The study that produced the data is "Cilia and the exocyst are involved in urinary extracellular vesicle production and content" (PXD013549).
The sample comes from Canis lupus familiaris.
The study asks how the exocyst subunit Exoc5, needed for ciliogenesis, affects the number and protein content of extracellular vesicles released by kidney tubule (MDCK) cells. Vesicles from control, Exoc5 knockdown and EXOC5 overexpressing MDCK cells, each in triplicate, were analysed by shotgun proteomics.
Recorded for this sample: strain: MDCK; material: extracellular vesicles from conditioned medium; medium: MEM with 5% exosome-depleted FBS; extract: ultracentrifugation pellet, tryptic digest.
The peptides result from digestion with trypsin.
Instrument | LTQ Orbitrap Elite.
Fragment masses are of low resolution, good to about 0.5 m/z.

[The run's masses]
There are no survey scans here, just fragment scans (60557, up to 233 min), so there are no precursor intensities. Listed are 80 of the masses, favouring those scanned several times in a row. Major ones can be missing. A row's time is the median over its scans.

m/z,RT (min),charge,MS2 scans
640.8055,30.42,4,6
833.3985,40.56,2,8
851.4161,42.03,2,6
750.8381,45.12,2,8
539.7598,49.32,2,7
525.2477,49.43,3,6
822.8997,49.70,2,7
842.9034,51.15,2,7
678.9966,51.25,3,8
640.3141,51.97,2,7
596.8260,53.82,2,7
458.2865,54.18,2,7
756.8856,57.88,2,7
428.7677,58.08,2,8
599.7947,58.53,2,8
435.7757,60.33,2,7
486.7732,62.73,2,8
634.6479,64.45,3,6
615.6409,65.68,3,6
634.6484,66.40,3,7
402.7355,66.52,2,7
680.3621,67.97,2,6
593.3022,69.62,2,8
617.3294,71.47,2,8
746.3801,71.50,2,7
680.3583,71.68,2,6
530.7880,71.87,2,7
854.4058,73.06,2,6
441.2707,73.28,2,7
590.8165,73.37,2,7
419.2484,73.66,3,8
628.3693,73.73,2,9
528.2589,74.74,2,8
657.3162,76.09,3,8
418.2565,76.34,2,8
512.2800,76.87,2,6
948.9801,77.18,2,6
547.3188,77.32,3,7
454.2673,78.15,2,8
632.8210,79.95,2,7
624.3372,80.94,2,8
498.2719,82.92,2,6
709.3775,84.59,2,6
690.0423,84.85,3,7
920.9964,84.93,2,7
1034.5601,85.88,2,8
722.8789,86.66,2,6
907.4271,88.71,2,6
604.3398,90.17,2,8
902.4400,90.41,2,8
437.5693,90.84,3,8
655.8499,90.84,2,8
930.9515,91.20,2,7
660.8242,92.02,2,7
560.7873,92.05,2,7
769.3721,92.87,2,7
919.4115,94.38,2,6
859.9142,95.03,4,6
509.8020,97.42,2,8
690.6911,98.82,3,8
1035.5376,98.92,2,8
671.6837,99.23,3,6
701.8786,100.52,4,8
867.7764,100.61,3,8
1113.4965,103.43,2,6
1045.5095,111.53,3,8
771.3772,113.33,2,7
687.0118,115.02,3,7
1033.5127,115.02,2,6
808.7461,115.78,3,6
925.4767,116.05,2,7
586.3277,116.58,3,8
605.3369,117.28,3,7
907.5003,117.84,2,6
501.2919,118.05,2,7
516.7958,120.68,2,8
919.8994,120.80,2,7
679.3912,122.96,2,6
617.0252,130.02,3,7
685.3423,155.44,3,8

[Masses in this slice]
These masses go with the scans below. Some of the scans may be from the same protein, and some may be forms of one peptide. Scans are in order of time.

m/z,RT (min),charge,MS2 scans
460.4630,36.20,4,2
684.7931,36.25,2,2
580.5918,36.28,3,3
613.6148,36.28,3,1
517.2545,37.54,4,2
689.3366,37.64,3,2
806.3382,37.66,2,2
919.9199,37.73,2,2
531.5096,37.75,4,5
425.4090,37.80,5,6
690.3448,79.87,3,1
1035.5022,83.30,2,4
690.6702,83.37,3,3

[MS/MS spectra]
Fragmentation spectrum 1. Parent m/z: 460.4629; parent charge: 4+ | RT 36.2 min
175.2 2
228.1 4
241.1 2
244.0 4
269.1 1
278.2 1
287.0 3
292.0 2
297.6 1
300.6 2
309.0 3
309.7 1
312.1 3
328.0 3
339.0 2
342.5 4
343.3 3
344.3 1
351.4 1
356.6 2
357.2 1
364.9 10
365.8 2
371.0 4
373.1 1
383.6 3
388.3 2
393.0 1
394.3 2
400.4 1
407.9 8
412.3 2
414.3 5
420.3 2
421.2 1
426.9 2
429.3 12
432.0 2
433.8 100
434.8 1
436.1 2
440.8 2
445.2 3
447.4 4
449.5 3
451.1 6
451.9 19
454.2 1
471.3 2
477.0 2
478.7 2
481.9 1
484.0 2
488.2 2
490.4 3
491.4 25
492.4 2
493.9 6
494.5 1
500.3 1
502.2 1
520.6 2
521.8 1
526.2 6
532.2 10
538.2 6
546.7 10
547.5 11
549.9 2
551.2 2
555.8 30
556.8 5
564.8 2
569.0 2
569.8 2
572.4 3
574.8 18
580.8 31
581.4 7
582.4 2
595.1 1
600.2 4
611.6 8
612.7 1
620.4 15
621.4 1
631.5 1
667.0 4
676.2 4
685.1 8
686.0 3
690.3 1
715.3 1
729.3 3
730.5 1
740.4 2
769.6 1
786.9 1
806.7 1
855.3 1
Candidate peptides:
1. VKDQEEEGPHFC(+57.02)AHR (firm)
From: Galectin-3-binding protein (CANT1, A0A8C0RWJ2)
Explained peaks: b2 (228.1) | y2 (312.1) | y8 2+ (491.4) | y9-H2O 2+ (546.7) | y9 2+ or b14 3+ (555.8) | y14 3+ (580.8) | b5 (600.2) | y10 2+ (620.4) | b6 (729.3) | b6 isotope (730.5)

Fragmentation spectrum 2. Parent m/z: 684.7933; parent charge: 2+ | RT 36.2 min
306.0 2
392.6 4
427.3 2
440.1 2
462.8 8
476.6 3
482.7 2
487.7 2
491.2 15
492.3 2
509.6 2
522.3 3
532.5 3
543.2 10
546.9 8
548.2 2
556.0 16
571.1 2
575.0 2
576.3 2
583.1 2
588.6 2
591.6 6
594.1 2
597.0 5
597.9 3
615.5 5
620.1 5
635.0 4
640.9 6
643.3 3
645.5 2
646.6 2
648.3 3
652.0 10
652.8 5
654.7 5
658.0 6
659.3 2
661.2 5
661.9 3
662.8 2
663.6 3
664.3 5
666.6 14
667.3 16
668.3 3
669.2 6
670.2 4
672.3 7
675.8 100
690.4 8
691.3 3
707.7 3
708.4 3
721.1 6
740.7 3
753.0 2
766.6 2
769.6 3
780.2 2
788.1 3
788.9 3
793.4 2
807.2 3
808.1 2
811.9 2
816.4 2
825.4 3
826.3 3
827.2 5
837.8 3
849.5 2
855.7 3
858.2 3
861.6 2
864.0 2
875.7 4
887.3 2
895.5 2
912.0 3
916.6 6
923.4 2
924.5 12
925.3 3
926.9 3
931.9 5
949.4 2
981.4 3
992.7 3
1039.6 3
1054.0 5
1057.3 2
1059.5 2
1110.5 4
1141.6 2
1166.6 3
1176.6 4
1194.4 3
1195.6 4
Candidate peptides:
1. EEEGPHFC(+57.02)AHR (firm)
From: Galectin-3-binding protein (CANT1, A0A8C0RWJ2)
Explained peaks: b4-H2O (427.3) | y7 2+ (462.8) | y8 2+ (491.2) | y4 (543.2) | y9 2+ (556.0) | prec-H2O 2+ (675.8) | y5 (690.4) | y5 isotope (691.3) | b7 (826.3) | y7 (924.5) | y7 isotope (925.3) | b9 (1057.3) | y9 (1110.5) | b10-H2O (1176.6) | b10 (1194.4)

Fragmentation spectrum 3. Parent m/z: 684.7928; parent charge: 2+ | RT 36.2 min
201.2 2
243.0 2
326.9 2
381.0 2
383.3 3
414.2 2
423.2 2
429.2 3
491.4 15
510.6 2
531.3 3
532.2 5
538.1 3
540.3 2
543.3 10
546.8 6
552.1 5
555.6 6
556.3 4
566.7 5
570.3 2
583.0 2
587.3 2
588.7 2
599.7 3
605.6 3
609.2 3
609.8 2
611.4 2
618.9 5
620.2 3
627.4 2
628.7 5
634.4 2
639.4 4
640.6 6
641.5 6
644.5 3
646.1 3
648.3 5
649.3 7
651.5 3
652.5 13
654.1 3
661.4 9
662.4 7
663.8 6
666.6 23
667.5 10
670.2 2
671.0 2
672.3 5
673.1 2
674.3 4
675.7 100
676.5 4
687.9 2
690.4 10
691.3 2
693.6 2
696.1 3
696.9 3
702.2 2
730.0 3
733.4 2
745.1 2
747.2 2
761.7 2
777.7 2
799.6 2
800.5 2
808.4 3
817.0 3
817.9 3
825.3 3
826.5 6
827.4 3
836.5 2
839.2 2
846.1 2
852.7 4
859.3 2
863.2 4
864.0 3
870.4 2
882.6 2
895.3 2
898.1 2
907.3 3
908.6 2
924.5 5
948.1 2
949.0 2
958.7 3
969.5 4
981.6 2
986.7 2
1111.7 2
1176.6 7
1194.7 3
Same precursor as scan 2 and at about the same time. Recurring here: scan 2's b7, y4, y5, y7 and y8 2+.
Candidate peptides:
1. EEEGPHFC(+57.02)AHR (firm)
From: Galectin-3-binding protein (CANT1, A0A8C0RWJ2)
Explained peaks: y3 (383.3) | y8 2+ (491.4) | y4 (543.3) | b6-H2O (661.4) | prec-H2O 2+ (675.7) | y5 (690.4) | y5 isotope (691.3) | b7-H2O (808.4) | b7 (826.5) | y7 (924.5) | y8 (981.6) | b10-H2O (1176.6)

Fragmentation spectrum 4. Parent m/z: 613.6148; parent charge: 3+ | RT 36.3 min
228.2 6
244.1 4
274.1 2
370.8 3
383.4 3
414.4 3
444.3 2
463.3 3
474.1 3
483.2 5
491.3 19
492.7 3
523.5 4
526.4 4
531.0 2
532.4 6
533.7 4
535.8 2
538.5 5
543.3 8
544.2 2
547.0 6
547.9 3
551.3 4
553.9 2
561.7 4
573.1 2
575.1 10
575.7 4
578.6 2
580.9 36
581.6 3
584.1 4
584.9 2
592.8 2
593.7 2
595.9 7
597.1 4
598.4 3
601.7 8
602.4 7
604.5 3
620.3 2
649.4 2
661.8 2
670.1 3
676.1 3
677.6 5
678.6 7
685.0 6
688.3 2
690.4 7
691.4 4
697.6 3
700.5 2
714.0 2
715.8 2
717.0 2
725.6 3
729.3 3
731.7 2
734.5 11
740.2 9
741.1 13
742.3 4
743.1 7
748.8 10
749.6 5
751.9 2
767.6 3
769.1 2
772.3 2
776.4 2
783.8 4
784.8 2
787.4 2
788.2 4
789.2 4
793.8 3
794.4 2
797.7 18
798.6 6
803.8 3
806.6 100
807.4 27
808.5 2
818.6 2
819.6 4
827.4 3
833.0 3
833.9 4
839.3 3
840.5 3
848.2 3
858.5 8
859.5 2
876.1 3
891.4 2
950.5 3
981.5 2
Same neutral mass as scan 1, at another charge and at about the same time. Recurring here: that scan's b2, y8 2+ and y14 3+.
Candidate peptides:
1. VKDQEEEGPHFC(+57.02)AHR (firm)
From: Galectin-3-binding protein (CANT1, A0A8C0RWJ2)
Explained peaks: b2 (228.2) | y3 (383.4) | y8 2+ (491.3) | y4 (543.3) | y4 isotope (544.2) | y14 3+ (580.9) | y5 (690.4) | y5 isotope (691.4) | y12-H2O 2+ or y12-NH3 2+ (740.2) | y12 2+ (748.8) | y13-H2O 2+ (797.7) | y13 2+ (806.6) | y6 (827.4) | b7 (858.5) | b7 isotope (859.5) | y8 (981.5)

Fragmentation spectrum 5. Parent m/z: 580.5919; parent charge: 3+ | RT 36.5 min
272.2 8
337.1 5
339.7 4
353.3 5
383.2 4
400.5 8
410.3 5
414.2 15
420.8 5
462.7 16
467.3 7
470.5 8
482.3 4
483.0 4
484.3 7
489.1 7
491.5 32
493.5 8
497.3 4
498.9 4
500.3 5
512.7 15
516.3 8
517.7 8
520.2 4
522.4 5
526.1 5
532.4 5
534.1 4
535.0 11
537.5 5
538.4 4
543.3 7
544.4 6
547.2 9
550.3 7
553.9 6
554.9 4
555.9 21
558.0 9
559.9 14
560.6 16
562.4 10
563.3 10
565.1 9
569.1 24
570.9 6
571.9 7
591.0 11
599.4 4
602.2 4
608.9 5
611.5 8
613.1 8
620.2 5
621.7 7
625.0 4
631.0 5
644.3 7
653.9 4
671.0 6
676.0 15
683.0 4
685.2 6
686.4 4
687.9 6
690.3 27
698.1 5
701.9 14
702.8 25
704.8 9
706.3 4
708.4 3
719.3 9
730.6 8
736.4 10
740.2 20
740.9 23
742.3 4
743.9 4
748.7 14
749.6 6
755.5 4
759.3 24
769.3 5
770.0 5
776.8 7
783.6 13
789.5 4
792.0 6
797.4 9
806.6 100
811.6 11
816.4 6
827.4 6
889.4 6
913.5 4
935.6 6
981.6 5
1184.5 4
Compared with scan 4, the neutral mass is about 99.07 Da lighter. The peaks in common include that scan's y3, y4, y5, y6, y8 2+, y12 2+ and y13 2+. Shifted by that mass: scan 4's b7 to 759.3 (b6 here).
Candidate peptides:
1. KDQEEEGPHFC(+57.02)AHR (firm)
From: Galectin-3-binding protein (CANT1, A0A8C0RWJ2)
Explained peaks: y3 (383.2) | y6 2+ or y10 3+ (414.2) | y7 2+ (462.7) | y8 2+ (491.5) | y4 (543.3) | y9 2+ (555.9) | y11-H2O 2+ (676.0) | y5 (690.3) | y12 2+ (748.7) | b6 (759.3) | b13 2+ (783.6) | y13-H2O 2+ (797.4) | y13 2+ (806.6) | b7 (816.4) | y6 (827.4) | b8 (913.5)

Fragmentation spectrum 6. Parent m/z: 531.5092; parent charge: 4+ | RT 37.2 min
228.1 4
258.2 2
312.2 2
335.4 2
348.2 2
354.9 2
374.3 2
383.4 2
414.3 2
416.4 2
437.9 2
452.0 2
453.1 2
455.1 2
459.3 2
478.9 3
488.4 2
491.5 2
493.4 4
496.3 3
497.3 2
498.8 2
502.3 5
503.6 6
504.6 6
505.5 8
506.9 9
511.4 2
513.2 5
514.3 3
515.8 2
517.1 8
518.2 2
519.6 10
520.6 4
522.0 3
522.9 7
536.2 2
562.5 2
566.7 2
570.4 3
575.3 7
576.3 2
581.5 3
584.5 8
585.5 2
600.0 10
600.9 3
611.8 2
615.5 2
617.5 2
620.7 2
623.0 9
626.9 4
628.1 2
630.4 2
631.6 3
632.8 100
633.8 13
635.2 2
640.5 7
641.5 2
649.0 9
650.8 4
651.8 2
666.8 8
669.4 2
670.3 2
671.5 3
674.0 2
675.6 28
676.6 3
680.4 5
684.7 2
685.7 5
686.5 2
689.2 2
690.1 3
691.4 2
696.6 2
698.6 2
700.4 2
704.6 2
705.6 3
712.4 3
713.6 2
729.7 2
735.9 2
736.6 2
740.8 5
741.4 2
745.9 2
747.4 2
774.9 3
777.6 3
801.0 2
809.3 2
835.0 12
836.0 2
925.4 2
Candidate peptides: unidentified

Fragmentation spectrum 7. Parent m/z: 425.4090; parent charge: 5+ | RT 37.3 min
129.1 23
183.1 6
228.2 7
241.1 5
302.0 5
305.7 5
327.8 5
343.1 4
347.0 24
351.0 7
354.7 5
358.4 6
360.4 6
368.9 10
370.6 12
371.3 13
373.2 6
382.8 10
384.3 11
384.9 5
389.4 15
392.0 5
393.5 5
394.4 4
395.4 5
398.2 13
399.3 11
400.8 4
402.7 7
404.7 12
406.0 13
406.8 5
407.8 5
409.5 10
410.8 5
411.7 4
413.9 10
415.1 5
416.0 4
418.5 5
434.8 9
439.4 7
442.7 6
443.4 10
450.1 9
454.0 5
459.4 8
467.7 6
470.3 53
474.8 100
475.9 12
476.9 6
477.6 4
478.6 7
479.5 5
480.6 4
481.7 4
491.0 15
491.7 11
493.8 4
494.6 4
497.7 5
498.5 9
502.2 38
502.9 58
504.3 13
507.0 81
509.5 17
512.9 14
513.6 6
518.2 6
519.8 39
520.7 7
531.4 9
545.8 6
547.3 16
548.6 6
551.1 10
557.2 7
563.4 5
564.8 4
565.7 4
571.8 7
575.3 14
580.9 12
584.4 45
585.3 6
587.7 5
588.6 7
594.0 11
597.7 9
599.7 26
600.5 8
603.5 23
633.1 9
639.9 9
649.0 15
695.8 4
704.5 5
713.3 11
Candidate peptides:
1. VKVKDQEEEGPHFC(+57.02)AH(+57.02)R (tentative)
2. VKVKDQEEEGPH(+57.02)FC(+57.02)AHR (speculative)
The doubt is over which residue is modified.
From: Galectin-3-binding protein (CANT1, A0A8C0RWJ2), if the peptide is right
Explained peaks for the leading candidate: y8 2+ (519.8) | y9 2+ (584.4) | y10 2+ (649.0) | y11 2+ (713.3)

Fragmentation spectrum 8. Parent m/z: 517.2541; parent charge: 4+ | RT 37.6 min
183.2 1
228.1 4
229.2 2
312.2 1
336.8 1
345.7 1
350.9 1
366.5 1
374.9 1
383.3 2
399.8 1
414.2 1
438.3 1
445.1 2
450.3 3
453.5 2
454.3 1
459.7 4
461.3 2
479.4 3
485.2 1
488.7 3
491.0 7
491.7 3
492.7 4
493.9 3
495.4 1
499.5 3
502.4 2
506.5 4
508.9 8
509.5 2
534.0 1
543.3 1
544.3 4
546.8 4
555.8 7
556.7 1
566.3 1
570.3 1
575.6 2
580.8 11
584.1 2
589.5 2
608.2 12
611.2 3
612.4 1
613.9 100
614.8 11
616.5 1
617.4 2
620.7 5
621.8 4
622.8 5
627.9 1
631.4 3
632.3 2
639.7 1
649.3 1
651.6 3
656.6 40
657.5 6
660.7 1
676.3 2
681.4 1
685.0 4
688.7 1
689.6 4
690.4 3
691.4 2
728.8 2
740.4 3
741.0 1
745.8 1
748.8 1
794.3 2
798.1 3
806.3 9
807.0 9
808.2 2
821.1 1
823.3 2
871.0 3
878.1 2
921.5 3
Candidate peptides:
1. VKVKDQEEEGPHFC(+57.02)AHR (firm)
From: Galectin-3-binding protein (CANT1, A0A8C0RWJ2)
Explained peaks: b13 3+ (508.9) | y9 2+ (555.8) | y14 3+ (580.8) | y15 3+ (613.9) | y16 3+ (656.6) | y11 2+ (685.0) | y13 2+ (806.3)

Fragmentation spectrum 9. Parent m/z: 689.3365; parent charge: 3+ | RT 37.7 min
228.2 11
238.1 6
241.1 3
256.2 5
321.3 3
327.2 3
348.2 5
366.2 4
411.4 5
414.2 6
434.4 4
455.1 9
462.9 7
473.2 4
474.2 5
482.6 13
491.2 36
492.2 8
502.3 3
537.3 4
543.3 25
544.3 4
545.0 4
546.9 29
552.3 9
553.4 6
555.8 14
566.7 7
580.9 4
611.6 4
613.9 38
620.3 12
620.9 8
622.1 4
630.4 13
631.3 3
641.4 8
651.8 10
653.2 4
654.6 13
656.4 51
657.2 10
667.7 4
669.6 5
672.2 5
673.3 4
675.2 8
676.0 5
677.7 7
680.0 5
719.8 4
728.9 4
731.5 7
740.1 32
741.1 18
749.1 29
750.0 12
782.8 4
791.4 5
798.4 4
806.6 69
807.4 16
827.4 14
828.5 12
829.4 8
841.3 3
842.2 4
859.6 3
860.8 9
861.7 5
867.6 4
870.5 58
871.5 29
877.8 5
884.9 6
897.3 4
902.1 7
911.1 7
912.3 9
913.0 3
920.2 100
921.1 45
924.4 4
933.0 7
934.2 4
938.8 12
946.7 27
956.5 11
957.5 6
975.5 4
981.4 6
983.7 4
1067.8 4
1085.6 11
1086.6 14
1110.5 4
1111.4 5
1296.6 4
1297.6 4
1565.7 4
Same neutral mass as scan 8, at another charge and at about the same time. The peaks in common include scan 8's y9 2+, y13 2+, y15 3+ and y16 3+.
Candidate peptides:
1. VKVKDQEEEGPHFC(+57.02)AHR (firm)
From: Galectin-3-binding protein (CANT1, A0A8C0RWJ2)
Explained peaks: b2 (228.2) | b3 (327.2) | y3-NH3 (366.2) | y8 2+ (491.2) | y4 (543.3) | y4 isotope (544.3) | y9-H2O 2+ (546.9) | b5-H2O (552.3) | y9 2+ (555.8) | y15 3+ (613.9) | y10 2+ or b11 2+ (620.3) | y16 3+ (656.4) | y12-H2O 2+ (740.1) | y12 2+ (749.1) | y13 2+ (806.6) | y6 or b7 (827.4) | y14 2+ (870.5) | y15 2+ (920.2) | y7 (924.4) | b16 2+ (946.7) | b8 (956.5) | b8 isotope (957.5) | y8 (981.4) | b9 (1085.6) | y9 (1110.5)

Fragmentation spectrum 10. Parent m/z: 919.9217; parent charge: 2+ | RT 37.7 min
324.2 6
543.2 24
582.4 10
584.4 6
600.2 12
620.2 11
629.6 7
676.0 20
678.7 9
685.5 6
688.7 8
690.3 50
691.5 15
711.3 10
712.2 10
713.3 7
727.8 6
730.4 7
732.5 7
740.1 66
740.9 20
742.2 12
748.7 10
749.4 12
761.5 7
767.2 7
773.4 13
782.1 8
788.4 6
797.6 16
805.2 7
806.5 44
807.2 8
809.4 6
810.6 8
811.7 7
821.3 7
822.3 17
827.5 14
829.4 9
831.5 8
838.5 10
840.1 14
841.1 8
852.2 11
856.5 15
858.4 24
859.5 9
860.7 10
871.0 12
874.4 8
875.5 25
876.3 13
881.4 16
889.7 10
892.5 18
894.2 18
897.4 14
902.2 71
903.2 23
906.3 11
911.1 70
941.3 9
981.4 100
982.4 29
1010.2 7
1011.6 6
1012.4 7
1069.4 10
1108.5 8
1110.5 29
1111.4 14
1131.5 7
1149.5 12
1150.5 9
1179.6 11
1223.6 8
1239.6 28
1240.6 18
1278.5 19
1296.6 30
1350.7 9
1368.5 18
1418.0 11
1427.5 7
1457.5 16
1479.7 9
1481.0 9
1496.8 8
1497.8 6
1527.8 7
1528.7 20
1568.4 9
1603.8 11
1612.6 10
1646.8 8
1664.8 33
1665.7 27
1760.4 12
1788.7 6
Same neutral mass as scan 4, at another charge. Recurring here: scan 4's b7, y4, y5, y6, y8 and y13 2+.
Candidate peptides:
1. VKDQEEEGPHFC(+57.02)AHR (firm)
From: Galectin-3-binding protein (CANT1, A0A8C0RWJ2)
Explained peaks: y4 (543.2) | b5-H2O (582.4) | b5 (600.2) | y10 2+ (620.2) | y5 (690.3) | y5 isotope (691.5) | b6-H2O (711.3) | y12-H2O 2+ (740.1) | y13 2+ (806.5) | y6-H2O (809.4) | y6 (827.5) | b7 (858.4) | b7 isotope (859.5) | b8-H2O (897.4) | prec-H2O 2+ (911.1) | y8 (981.4) | y8 isotope (982.4) | b9 (1012.4) | y9 (1110.5) | y9 isotope (1111.4) | b10-H2O (1131.5) | b10 (1149.5) | b10 isotope (1150.5) | y10 (1239.6) | y10 isotope (1240.6) | b11-H2O (1278.5) | b11 (1296.6) | y11 (1368.5) | b13 (1527.8) | b14 (1664.8) | b14 isotope (1665.7)

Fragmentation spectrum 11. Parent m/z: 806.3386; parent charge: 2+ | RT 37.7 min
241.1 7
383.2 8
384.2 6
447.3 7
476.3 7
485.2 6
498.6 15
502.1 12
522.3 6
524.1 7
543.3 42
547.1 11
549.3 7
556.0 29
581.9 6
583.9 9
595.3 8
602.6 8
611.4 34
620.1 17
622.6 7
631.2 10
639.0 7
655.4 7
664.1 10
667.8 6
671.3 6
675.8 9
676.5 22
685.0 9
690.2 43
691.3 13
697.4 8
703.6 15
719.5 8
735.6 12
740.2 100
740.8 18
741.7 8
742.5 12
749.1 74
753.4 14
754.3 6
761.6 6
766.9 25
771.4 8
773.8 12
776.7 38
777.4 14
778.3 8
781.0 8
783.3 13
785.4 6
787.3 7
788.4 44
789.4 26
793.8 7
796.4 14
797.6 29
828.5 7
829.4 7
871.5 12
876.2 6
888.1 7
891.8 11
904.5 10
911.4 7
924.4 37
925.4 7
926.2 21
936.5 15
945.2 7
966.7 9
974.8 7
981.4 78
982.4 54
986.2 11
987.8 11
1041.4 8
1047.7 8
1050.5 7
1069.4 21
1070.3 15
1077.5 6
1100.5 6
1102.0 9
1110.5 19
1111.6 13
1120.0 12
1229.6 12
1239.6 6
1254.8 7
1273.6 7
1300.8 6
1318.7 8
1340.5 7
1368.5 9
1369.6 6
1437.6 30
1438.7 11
Relative to scan 5, the neutral mass is about 128.09 Da lighter. Recurring here: scan 5's y3, y4, y5, y9 2+ and y12 2+. Shifted by that mass: that scan's b6 to 631.2 (b5 here), b8 to 785.4 (b7 here).
Candidate peptides:
1. DQEEEGPHFC(+57.02)AHR (firm)
From: Galectin-3-binding protein (CANT1, A0A8C0RWJ2)
Explained peaks: y3 (383.2) | b4-NH3 (485.2) | b4 (502.1) | y4 (543.3) | y9 2+ (556.0) | y10-H2O 2+ (611.4) | b5 (631.2) | b6-NH3 (671.3) | y11 2+ (685.0) | y5 (690.2) | y5 isotope (691.3) | y12 2+ (749.1) | b7 (785.4) | prec-H2O 2+ (797.6) | y7 (924.4) | y7 isotope (925.4) | y8 (981.4) | y8 isotope (982.4) | a9 (1041.4) | b9 (1069.4) | b9 isotope (1070.3) | y9 (1110.5) | y9 isotope (1111.6) | b10 (1229.6) | y10 (1239.6) | y11 (1368.5) | y11 isotope (1369.6) | b12 (1437.6) | b12 isotope (1438.7)

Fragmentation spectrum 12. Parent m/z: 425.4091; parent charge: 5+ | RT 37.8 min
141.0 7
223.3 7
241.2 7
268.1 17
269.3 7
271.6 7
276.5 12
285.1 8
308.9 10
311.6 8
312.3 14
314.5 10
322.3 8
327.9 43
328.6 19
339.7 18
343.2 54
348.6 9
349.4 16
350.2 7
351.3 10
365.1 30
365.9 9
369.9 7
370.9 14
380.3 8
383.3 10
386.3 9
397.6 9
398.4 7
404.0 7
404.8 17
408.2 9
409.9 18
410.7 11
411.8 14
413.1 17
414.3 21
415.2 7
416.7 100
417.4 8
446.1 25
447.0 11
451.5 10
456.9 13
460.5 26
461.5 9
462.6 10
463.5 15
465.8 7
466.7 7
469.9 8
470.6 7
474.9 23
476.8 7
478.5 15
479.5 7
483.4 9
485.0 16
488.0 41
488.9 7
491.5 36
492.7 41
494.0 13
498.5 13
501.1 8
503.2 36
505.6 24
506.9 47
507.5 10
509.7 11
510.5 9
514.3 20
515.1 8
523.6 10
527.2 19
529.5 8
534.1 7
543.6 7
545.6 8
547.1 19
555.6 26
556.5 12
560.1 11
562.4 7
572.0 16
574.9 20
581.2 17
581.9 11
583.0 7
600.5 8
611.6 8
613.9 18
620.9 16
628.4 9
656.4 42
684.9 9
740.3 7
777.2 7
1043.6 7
Candidate peptides:
1. (+57.02)-VKVKDQEEEGPHFC(+57.02)AHR (tentative)
2. VK(+57.02)VKDQEEEGPHFC(+57.02)AHR (speculative)
The doubt is over which residue is modified.
From: Galectin-3-binding protein (CANT1, A0A8C0RWJ2), if the peptide is right
Explained peaks for the leading candidate: b2 (285.1) | y2 (312.3) | b5 2+ (314.5) | y8 3+ (327.9) | y3-H2O or y9-H2O 3+ (365.1) | y3 (383.3) | y8 2+ (491.5) | b8 2+ (507.5) | b9 2+ (572.0) | b10 2+ (600.5) | y16 3+ (656.4) | y11 2+ (684.9)

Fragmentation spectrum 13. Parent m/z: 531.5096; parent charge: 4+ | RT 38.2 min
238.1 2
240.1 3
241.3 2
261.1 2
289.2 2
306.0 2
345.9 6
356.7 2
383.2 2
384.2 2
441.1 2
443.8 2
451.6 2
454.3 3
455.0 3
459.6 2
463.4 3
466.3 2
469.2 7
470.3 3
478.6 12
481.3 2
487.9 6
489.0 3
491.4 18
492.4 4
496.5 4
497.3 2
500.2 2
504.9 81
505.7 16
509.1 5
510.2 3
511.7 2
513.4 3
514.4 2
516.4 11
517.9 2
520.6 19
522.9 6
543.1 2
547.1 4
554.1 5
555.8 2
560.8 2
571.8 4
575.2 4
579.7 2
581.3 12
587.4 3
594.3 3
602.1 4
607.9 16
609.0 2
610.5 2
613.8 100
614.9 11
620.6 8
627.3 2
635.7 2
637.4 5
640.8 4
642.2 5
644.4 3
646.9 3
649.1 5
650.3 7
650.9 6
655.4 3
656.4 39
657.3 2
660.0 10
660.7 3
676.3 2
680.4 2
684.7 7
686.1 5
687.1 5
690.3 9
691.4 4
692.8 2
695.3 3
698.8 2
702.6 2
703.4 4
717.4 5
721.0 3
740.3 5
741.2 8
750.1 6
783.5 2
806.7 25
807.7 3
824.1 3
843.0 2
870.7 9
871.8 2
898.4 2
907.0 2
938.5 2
Against scan 9, this peptide measures about 57.02 Da heavier. Shared peaks include scan 9's y8 2+, y13 2+, y15 3+ and y16 3+.
Candidate peptides:
1. (+57.02)-VKVKDQEEEGPHFC(+57.02)AHR (fair)
2. VK(+57.02)VKDQEEEGPHFC(+57.02)AHR (speculative)
The doubt is over which residue is modified.
From: Galectin-3-binding protein (CANT1, A0A8C0RWJ2), if the peptide is right
Explained peaks for the leading candidate: b12 3+ (478.6) | y8 2+ (491.4) | b14 3+ (581.3) | y15 3+ (613.8) | y10 2+ (620.6) | b5 (627.3) | y16 3+ (656.4) | y5 (690.3) | y5 isotope (691.4) | y13 2+ (806.7) | y14 2+ or b14 2+ (870.7)

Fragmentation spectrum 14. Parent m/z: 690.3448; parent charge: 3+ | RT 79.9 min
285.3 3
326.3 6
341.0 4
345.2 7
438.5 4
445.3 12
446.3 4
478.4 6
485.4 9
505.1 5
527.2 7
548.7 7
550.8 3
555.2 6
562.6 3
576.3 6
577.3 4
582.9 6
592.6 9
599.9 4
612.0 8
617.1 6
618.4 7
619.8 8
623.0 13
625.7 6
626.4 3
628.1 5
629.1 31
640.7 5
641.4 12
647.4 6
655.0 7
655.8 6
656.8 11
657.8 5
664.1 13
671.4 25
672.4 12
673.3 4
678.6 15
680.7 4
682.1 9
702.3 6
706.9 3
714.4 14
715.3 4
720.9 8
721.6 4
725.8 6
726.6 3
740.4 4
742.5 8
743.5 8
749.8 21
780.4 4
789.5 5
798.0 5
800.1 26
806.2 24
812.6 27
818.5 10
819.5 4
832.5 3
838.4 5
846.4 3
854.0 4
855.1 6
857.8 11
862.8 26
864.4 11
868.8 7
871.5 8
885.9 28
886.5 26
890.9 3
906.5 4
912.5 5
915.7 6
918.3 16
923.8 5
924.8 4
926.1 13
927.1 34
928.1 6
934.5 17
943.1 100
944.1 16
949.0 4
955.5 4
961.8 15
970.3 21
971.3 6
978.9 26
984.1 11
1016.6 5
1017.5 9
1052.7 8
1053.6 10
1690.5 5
Candidate peptides:
1. LANGDTANEGRVEIFYSGR (firm)
From: Galectin-3-binding protein (CANT1, A0A8C0RWJ2)
Explained peaks: y10 2+ (592.6) | b12 2+ (599.9) | y5 (629.1) | y11 2+ (656.8) | b13 2+ (664.1) | b14 2+ (720.9) | y13 2+ (749.8) | y14 2+ (800.1) | y15 2+ (857.8) | y16 2+ (885.9) | y17 2+ or b10 (943.1) | y8 (970.3) | y8 isotope (971.3) | y18 2+ (978.9)

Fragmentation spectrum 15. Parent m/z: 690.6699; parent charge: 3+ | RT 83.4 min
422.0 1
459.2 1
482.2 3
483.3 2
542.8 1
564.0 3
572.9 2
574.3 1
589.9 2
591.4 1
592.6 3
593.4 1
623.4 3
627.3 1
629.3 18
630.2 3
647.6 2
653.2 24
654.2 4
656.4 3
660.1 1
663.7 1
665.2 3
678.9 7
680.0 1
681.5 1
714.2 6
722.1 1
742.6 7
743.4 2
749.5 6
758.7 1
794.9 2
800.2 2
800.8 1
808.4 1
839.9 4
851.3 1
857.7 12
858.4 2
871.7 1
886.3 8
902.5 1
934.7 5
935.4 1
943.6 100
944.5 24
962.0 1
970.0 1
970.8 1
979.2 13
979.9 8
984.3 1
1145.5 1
Against scan 14, this peptide measures about 0.98 Da heavier. The peaks in common include that scan's y5, y10 2+, y13 2+, y15 2+, y16 2+ and y18 2+.
Candidate peptides:
1. LAN(+0.98)GDTANEGRVEIFYSGR (fair)
2. LANGDTAN(+0.98)EGRVEIFYSGR (speculative)
The doubt is over which residue is modified.
From: Galectin-3-binding protein (CANT1, A0A8C0RWJ2)
Explained peaks for the leading candidate: y4 (482.2) | y9 2+ (564.0) | y10 2+ (592.6) | y5 (629.3) | y5 isotope (630.2) | y18 3+ (653.2) | y12 2+ (714.2) | y13 2+ (749.5) | y15 2+ (857.7) | y16 2+ (886.3) | y17-H2O 2+ (934.7) | y17 2+ (943.6) | y18 2+ (979.2)

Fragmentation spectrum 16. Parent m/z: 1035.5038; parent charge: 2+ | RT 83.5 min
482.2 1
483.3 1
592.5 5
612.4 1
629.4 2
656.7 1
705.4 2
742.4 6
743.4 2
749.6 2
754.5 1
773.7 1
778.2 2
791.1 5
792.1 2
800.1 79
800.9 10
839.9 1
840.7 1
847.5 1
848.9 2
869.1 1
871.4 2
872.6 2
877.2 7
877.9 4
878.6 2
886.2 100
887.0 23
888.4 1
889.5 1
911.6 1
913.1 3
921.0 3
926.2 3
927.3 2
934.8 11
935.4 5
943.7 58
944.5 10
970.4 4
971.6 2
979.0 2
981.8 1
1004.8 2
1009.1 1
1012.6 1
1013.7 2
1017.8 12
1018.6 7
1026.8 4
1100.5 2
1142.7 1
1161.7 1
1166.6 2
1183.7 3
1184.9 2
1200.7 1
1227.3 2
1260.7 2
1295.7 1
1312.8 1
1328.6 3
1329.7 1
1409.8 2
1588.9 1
Against scan 14, this peptide measures about 0.98 Da heavier. Recurring here: scan 14's y8, y10 2+, y13 2+, y14 2+ and y16 2+.
Candidate peptides:
1. LAN(+0.98)GDTANEGRVEIFYSGR (good)
From: Galectin-3-binding protein (CANT1, A0A8C0RWJ2)
Explained peaks: y10 2+ (592.5) | y6 (742.4) | y6 isotope (743.4) | y13 2+ (749.6) | y14 2+ (800.1) | y7 (871.4) | y16 2+ (886.2) | y17-H2O 2+ or y17-NH3 2+ (934.8) | y17 2+ (943.7) | y8 (970.4) | y8 isotope (971.6) | b11 (1100.5) | y10 (1183.7) | y10 isotope (1184.9) | b13 (1328.6) | b13 isotope (1329.7)

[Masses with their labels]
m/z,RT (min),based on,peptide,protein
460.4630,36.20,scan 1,VKDQEEEGPHFC(+57.02)AHR,CANT1
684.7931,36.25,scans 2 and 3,EEEGPHFC(+57.02)AHR,CANT1
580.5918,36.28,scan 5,KDQEEEGPHFC(+57.02)AHR,CANT1
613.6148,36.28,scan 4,VKDQEEEGPHFC(+57.02)AHR,CANT1
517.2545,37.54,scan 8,VKVKDQEEEGPHFC(+57.02)AHR,CANT1
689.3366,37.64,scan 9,VKVKDQEEEGPHFC(+57.02)AHR,CANT1
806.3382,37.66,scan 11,DQEEEGPHFC(+57.02)AHR,CANT1
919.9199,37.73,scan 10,VKDQEEEGPHFC(+57.02)AHR,CANT1
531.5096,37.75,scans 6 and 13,(+57.02)-VKVKDQEEEGPHFC(+57.02)AHR (uncertain),"CANT1, if the peptide is right"
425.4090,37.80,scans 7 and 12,VKVKDQEEEGPHFC(+57.02)AH(+57.02)R (uncertain),"CANT1, if the peptide is right"
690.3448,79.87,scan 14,LANGDTANEGRVEIFYSGR,CANT1
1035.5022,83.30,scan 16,LAN(+0.98)GDTANEGRVEIFYSGR,CANT1
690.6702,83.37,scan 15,LAN(+0.98)GDTANEGRVEIFYSGR (site uncertain),CANT1

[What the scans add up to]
- Scans 1, 2, 3, 4, 5, 8, 9, 10, 11, 14, 15 and 16: 6 peptides of Galectin-3-binding protein (CANT1, A0A8C0RWJ2). These scans cover residues 403-421 and 536-552 of its 936 residues. Scans 7, 12 and 13 may belong here too.